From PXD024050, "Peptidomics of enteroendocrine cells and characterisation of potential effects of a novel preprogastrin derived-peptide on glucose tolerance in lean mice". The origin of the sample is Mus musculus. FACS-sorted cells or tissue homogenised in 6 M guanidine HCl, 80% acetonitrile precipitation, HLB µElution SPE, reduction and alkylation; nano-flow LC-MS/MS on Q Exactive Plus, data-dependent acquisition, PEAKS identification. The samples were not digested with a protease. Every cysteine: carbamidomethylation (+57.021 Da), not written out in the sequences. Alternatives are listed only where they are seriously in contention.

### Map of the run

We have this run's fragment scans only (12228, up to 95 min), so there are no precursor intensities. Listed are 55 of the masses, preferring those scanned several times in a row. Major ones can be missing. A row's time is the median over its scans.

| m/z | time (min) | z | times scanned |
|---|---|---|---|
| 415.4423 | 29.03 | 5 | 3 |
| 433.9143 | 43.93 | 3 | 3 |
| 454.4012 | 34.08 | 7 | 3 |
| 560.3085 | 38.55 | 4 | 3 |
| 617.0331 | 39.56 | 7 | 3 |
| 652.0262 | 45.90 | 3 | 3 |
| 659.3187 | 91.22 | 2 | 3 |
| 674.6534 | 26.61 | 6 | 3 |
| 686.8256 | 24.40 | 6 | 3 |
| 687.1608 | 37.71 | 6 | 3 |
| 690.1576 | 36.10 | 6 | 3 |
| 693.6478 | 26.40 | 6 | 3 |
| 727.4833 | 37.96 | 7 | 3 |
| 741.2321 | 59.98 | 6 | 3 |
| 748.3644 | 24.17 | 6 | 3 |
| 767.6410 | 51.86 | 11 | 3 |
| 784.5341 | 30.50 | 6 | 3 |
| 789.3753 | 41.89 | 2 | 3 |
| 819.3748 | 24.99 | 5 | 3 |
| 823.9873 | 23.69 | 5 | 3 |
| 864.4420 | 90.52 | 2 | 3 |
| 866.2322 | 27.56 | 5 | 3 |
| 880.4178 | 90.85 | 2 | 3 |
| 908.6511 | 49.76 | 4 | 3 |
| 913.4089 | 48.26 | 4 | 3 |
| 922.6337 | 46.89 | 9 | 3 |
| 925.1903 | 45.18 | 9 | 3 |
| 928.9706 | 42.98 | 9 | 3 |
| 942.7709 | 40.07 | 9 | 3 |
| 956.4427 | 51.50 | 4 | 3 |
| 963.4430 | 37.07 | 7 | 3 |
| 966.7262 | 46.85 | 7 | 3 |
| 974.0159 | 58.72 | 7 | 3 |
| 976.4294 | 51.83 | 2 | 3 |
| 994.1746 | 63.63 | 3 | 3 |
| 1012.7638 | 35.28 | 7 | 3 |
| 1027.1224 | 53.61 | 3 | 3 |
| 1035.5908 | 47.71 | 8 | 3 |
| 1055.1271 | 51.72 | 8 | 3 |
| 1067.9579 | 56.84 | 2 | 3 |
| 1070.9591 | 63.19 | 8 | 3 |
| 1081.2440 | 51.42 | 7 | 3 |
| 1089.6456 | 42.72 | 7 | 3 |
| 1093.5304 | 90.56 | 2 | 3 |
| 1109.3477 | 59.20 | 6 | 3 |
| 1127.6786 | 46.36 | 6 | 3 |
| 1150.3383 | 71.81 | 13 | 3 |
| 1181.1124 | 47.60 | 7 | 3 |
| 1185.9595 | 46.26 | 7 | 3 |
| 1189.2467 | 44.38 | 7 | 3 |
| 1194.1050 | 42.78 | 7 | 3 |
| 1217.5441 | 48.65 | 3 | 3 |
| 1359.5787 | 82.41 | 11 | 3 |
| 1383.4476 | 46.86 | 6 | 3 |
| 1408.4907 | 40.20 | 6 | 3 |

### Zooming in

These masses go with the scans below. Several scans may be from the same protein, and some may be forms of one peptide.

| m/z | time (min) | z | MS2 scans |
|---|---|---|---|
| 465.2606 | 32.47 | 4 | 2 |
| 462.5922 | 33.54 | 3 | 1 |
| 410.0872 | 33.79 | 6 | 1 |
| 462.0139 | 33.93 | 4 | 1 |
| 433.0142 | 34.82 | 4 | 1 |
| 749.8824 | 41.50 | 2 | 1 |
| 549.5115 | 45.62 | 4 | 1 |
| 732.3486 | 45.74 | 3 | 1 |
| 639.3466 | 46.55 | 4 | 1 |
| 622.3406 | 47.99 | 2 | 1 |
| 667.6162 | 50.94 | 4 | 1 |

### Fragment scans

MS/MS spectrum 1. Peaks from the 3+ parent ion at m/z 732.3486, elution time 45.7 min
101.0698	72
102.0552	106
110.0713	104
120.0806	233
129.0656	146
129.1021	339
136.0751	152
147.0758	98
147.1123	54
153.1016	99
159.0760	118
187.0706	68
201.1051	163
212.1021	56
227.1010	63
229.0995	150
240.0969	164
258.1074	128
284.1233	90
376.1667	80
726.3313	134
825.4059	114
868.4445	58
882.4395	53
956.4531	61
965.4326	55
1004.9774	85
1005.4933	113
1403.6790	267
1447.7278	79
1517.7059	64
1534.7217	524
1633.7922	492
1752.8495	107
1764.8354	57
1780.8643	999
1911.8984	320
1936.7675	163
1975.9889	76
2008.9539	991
Candidate sequences:
1. DAPMFVMGVNHEKYDNSLK, 90%
Peak assignments: immonium E = 102.0552, immonium H = 110.0713, immonium F = 120.0806, y1-18 = 129.1021, immonium Y = 136.0751, y1 = 147.1123, a2 = 159.0760, b2 = 187.0706, int(PM-28) = 201.1051, int(PM) = 229.0995, b3 = 284.1233, int(PMF) = 376.1667, y16(2+) = 956.4531, y17(2+) = 1004.9774, y12 = 1403.6790, y13-17 = 1517.7059, y13 = 1534.7217, y14 = 1633.7922, y15 = 1780.8643, y16 = 1911.8984, y17 = 2008.9539

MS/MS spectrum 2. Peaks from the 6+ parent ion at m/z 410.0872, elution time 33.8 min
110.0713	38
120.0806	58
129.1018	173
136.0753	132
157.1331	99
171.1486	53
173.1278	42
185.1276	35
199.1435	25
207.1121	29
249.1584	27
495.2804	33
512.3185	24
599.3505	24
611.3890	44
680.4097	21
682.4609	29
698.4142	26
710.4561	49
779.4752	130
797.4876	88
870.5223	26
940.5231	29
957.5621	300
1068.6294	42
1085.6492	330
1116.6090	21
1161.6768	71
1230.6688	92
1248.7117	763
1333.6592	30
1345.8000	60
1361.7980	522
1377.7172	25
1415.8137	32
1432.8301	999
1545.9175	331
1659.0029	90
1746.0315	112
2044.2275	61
Candidate sequences:
1. VVKVANVSLLALYKGKKERPRS, 90%
Peak assignments: immonium Y = 136.0753, int(LA-28) = 157.1331, a2 = 171.1486, int(LA) = 185.1276, b2 = 199.1435, b6 = 611.3890, a7 = 682.4609, b7 = 710.4561, b8-18 = 779.4752, b8 = 797.4876, y8-17 = 940.5231, y8 = 957.5621, y9-17 = 1068.6294, y9 = 1085.6492, y10 = 1248.7117, y11 = 1361.7980, y12-17 = 1415.8137, y12 = 1432.8301, y13 = 1545.9175, y14 = 1659.0029, y15 = 1746.0315

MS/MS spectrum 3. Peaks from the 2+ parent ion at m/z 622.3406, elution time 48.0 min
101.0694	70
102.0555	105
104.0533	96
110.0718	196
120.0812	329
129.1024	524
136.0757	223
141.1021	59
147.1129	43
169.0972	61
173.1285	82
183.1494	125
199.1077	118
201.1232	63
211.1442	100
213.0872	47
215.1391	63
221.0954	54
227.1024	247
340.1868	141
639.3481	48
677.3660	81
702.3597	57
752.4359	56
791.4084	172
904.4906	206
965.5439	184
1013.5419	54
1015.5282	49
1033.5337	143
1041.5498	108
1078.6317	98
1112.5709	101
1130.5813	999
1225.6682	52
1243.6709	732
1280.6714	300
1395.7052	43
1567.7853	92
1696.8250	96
Candidate sequences:
1. IPELNGKLTGMA, 99%
Peak assignments: immonium E = 102.0555, immonium M = 104.0533, a2 = 183.1494, b2 = 211.1442, y2 = 221.0954, b3 = 340.1868, int(PELNGK) = 639.3481, y7 = 677.3660, b7 = 752.4359, y8 = 791.4084, y9 = 904.4906, y10-18 = 1015.5282, y10 = 1033.5337, y11-18 = 1112.5709, y11 = 1130.5813, p = 1243.6709

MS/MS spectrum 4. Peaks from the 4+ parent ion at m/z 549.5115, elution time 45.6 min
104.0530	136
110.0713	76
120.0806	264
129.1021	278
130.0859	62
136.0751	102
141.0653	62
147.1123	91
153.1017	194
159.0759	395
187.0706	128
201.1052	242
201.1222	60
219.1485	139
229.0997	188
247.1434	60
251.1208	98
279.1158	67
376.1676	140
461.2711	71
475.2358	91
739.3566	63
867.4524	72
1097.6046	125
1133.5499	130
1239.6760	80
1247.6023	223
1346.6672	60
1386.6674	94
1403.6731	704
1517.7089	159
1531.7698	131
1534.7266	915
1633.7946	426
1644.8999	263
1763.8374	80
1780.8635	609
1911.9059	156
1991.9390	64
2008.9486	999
The same neutral mass as scan 1, at another charge and at about the same time. The peaks in common include that scan's b2, y1, y12, y13, y14, y15, y16 and y17.
Candidate sequences:
1. DAPMFVMGVNHEKYDNSLK, 99%
Peak assignments: immonium M = 104.0530, immonium H = 110.0713, immonium F = 120.0806, y1-18 = 129.1021, y1-17 = 130.0859, immonium Y = 136.0751, y1 = 147.1123, a2 = 159.0759, b2 = 187.0706, int(PM-28) = 201.1052, int(SL) = 201.1222, int(FV-28) = 219.1485, int(PM) = 229.0997, int(FV) = 247.1434, int(MF-28) = 251.1208, int(MF) = 279.1158, int(PMF) = 376.1676, y4 = 461.2711, int(PMFV) = 475.2358, y6 = 739.3566, y7 = 867.4524, y9 = 1133.5499, y10 = 1247.6023, y11 = 1346.6672, y12-17 = 1386.6674, y12 = 1403.6731, y13-17 = 1517.7089, y13 = 1534.7266, y14 = 1633.7946, y15-17 = 1763.8374, y15 = 1780.8635, y16 = 1911.9059, y17-17 = 1991.9390, y17 = 2008.9486

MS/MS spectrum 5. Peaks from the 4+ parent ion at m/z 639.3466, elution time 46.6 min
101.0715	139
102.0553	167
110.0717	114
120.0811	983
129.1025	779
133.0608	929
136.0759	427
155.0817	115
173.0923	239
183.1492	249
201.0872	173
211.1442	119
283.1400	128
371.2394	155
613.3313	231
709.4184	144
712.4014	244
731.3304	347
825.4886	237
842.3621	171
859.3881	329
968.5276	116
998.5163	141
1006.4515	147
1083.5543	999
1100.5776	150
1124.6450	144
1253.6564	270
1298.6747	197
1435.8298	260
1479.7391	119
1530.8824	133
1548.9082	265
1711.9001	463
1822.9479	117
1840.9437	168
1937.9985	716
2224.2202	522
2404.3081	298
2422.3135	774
Candidate sequences:
1. AENGKLVINGKPITIFQERDPTN, 99%
Peak assignments: immonium Q = 101.0715, immonium E = 102.0553, immonium F = 120.0811, y1 = 133.0608, a2 = 173.0923, int(PI-28) = 183.1492, b2 = 201.0872, int(PI) = 211.1442, b6 = 613.3313, b14-18(2+) = 709.4184, b7 = 712.4014, y6 = 731.3304, b8 = 825.4886, y7-17 = 842.3621, y7 = 859.3881, b18-17(2+) = 968.5276, y8 = 1006.4515, b11 = 1124.6450, b14 = 1435.8298, b15-18 = 1530.8824, b15 = 1548.9082, y15-18 = 1711.9001, b20 = 2224.2202, b22-18 = 2404.3081, b22 = 2422.3135

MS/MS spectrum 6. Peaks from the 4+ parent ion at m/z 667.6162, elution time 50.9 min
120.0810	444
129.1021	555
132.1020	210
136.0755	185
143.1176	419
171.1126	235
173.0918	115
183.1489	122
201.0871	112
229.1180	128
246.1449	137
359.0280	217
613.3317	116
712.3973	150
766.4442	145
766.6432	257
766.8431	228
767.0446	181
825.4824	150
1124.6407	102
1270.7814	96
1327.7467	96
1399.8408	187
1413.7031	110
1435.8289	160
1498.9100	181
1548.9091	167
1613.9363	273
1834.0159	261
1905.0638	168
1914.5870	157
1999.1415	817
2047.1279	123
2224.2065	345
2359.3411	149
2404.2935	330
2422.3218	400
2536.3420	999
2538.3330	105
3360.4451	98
Relative to scan 5, this peptide measures about 113.08 Da heavier. Recurring here: scan 5's b6, b7, b8, b11, b14, b15, b20 and b22. Moved by the same mass: scan 5's y1 to 246.1449 (y2 here).
Candidate sequences:
1. AENGKLVINGKPITIFQERDPTNI, 90%
Peak assignments: immonium F = 120.0810, y1 = 132.1020, a2 = 173.0918, b2 = 201.0871, y2-17 = 229.1180, y2 = 246.1449, b6 = 613.3317, b7 = 712.3973, b15-17(2+) = 766.4442, b8 = 825.4824, b11 = 1124.6407, b14 = 1435.8289, b15 = 1548.9091, b20 = 2224.2065, b22-18 = 2404.2935, b22 = 2422.3218, b23 = 2536.3420

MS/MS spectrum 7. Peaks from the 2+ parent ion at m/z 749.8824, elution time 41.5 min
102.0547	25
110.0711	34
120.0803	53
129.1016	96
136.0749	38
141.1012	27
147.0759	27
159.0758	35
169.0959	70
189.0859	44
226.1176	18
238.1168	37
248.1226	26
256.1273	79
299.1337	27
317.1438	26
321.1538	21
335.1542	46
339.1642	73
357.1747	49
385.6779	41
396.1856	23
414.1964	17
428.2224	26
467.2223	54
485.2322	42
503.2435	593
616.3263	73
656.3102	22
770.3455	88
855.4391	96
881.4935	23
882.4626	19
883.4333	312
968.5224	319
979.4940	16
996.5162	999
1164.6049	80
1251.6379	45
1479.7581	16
Candidate sequences:
1. DGRGAAQNIIPASTGA, 90%
Peak assignments: int(PA-28) = 141.1012, y2 = 147.0759, int(AS) = 159.0758, int(PA) = 169.0959, int(ST) = 189.0859, int(PAS-18) = 238.1168, y3 = 248.1226, int(PAS) = 256.1273, y4-18 = 317.1438, y4 = 335.1542, int(PAST) = 357.1747, b8(2+) = 385.6779, int(PASTG) = 414.1964, y6-18 = 485.2322, y6 = 503.2435, y7 = 616.3263, b7 = 656.3102, b8 = 770.3455, a9 = 855.4391, b9 = 883.4333, a10 = 968.5224, b10-17 = 979.4940, b10 = 996.5162, b12 = 1164.6049, b13 = 1251.6379

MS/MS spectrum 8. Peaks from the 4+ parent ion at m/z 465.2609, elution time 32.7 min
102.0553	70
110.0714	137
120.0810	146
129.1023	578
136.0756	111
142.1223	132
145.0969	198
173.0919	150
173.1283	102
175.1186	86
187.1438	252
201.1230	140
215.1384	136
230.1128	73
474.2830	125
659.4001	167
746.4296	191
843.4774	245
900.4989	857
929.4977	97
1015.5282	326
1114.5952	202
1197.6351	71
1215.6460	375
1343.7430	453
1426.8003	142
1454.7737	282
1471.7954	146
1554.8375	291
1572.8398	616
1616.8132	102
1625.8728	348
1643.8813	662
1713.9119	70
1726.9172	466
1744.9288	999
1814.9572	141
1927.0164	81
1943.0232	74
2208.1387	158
Candidate sequences:
1. ITATQKTVDGPSGKLWR, 99%
Peak assignments: int(TA-28) = 145.0969, int(TA) = 173.0919, int(TV-28) = 173.1283, y1 = 175.1186, a2 = 187.1438, int(TV) = 201.1230, b2 = 215.1384, int(TQ) = 230.1128, y3 = 474.2830, y5 = 659.4001, y6 = 746.4296, y8 = 900.4989, b10 = 1015.5282, y10 = 1114.5952, y11-18 = 1197.6351, y11 = 1215.6460, y12 = 1343.7430, y13-17 = 1454.7737, y13 = 1471.7954, y14-18 = 1554.8375, y14 = 1572.8398, y15-18 = 1625.8728, y15 = 1643.8813, y16-18 = 1726.9172, y16 = 1744.9288

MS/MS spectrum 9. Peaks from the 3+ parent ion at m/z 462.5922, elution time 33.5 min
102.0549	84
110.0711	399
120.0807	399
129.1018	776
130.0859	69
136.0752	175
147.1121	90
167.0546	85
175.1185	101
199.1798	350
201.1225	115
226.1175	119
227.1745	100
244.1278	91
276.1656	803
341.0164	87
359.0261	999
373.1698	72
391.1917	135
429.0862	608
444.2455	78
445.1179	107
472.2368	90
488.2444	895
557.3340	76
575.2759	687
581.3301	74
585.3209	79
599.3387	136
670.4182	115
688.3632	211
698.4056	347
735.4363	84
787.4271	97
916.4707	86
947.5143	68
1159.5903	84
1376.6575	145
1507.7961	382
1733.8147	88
Candidate sequences:
1. LIDKEVISPDTR, 99%
Peak assignments: immonium E = 102.0549, y1 = 175.1185, a2 = 199.1798, int(IS) = 201.1225, b2 = 227.1745, int(DK) = 244.1278, y2 = 276.1656, int(DKE) = 373.1698, y3 = 391.1917, int(DKEV) = 472.2368, y4 = 488.2444, y5 = 575.2759, b5-18 = 581.3301, b5 = 599.3387, y6 = 688.3632, b6 = 698.4056, y7 = 787.4271, y8 = 916.4707, y10 = 1159.5903

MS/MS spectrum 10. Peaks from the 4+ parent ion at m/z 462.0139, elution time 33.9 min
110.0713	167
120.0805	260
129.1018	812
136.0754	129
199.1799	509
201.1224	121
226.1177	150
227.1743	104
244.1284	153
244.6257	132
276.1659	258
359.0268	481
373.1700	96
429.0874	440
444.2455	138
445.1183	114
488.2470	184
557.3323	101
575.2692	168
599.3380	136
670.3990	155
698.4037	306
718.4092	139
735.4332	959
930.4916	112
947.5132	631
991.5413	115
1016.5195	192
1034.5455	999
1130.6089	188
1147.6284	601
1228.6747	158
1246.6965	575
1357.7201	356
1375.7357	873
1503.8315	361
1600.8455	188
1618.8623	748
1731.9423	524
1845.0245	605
Compared with scan 9, this peptide measures about 459.27 Da heavier. Shared peaks include that scan's b2, b5 and b6. Shifted by that mass: scan 9's y2 to 735.4332 (y5 here), y4 to 947.5132 (y7 here), y5 to 1034.5455 (y8 here), y6 to 1147.6284 (y9 here), y7 to 1246.6965 (y10 here).
Candidate sequences:
1. LIDKEVISPDTRRFR, 99%
Peak assignments: immonium F = 120.0805, a2 = 199.1799, int(IS) = 201.1224, b2 = 227.1743, int(DK) = 244.1284, int(DKE) = 373.1700, b5 = 599.3380, b6 = 698.4037, y5-17 = 718.4092, y5 = 735.4332, y7-17 = 930.4916, y7 = 947.5132, y8 = 1034.5455, y9-17 = 1130.6089, y9 = 1147.6284, y10-18 = 1228.6747, y10 = 1246.6965, y11-18 = 1357.7201, y11 = 1375.7357, y12 = 1503.8315, y13-18 = 1600.8455, y13 = 1618.8623, y14 = 1731.9423, p = 1845.0245

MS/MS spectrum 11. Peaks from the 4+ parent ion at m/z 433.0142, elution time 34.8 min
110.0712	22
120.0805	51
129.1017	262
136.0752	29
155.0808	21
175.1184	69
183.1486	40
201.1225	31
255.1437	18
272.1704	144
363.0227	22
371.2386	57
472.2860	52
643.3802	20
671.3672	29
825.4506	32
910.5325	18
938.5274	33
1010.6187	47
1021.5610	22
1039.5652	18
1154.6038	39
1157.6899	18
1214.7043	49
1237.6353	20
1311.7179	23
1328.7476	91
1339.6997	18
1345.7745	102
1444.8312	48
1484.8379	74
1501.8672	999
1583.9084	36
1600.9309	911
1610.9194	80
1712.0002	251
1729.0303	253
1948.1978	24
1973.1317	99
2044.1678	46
Candidate sequences:
1. KVGVNGFGRIGRLVTR, 90%
Peak assignments: immonium F = 120.0805, y1 = 175.1184, int(VT) = 201.1225, y9-17 = 1010.6187, y10-17 = 1157.6899, y11-17 = 1214.7043, y12-17 = 1328.7476, y12 = 1345.7745, y13 = 1444.8312, y14-17 = 1484.8379, y14 = 1501.8672, y15-17 = 1583.9084, y15 = 1600.9309, p = 1729.0303

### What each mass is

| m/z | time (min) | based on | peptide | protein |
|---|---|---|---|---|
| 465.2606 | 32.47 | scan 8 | ITATQKTVDGPSGKLWR | Gapdh |
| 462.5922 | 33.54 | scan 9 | LIDKEVISPDTR | Cyb5r3 |
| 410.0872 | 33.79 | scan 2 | VVKVANVSLLALYKGKKERPRS | Rps23 |
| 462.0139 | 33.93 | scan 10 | LIDKEVISPDTRRFR | Cyb5r3 |
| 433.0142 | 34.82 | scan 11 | KVGVNGFGRIGRLVTR | Gapdh |
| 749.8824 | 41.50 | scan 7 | DGRGAAQNIIPASTGA | Gapdh |
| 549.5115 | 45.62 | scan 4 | DAPMFVMGVNHEKYDNSLK | Gapdh |
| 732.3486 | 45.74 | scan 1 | DAPMFVMGVNHEKYDNSLK | Gapdh |
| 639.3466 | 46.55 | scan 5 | AENGKLVINGKPITIFQERDPTN | Gapdh |
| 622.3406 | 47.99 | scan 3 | IPELNGKLTGMA | Gapdh |
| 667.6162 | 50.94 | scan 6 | AENGKLVINGKPITIFQERDPTNI | Gapdh |

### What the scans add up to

- Scans 1, 3, 4, 5, 6, 7, 8 and 11: 7 peptides of Glyceraldehyde-3-phosphate dehydrogenase (Gapdh, P16858). These scans cover residues 3-18, 60-83, 125-143, 179-211 and 219-230 of its 333 residues.
- Scans 9 and 10: 2 peptides of NADH-cytochrome b5 reductase 3 (Cyb5r3, Q9DCN2). These scans cover residues 47-61 of its 301 residues.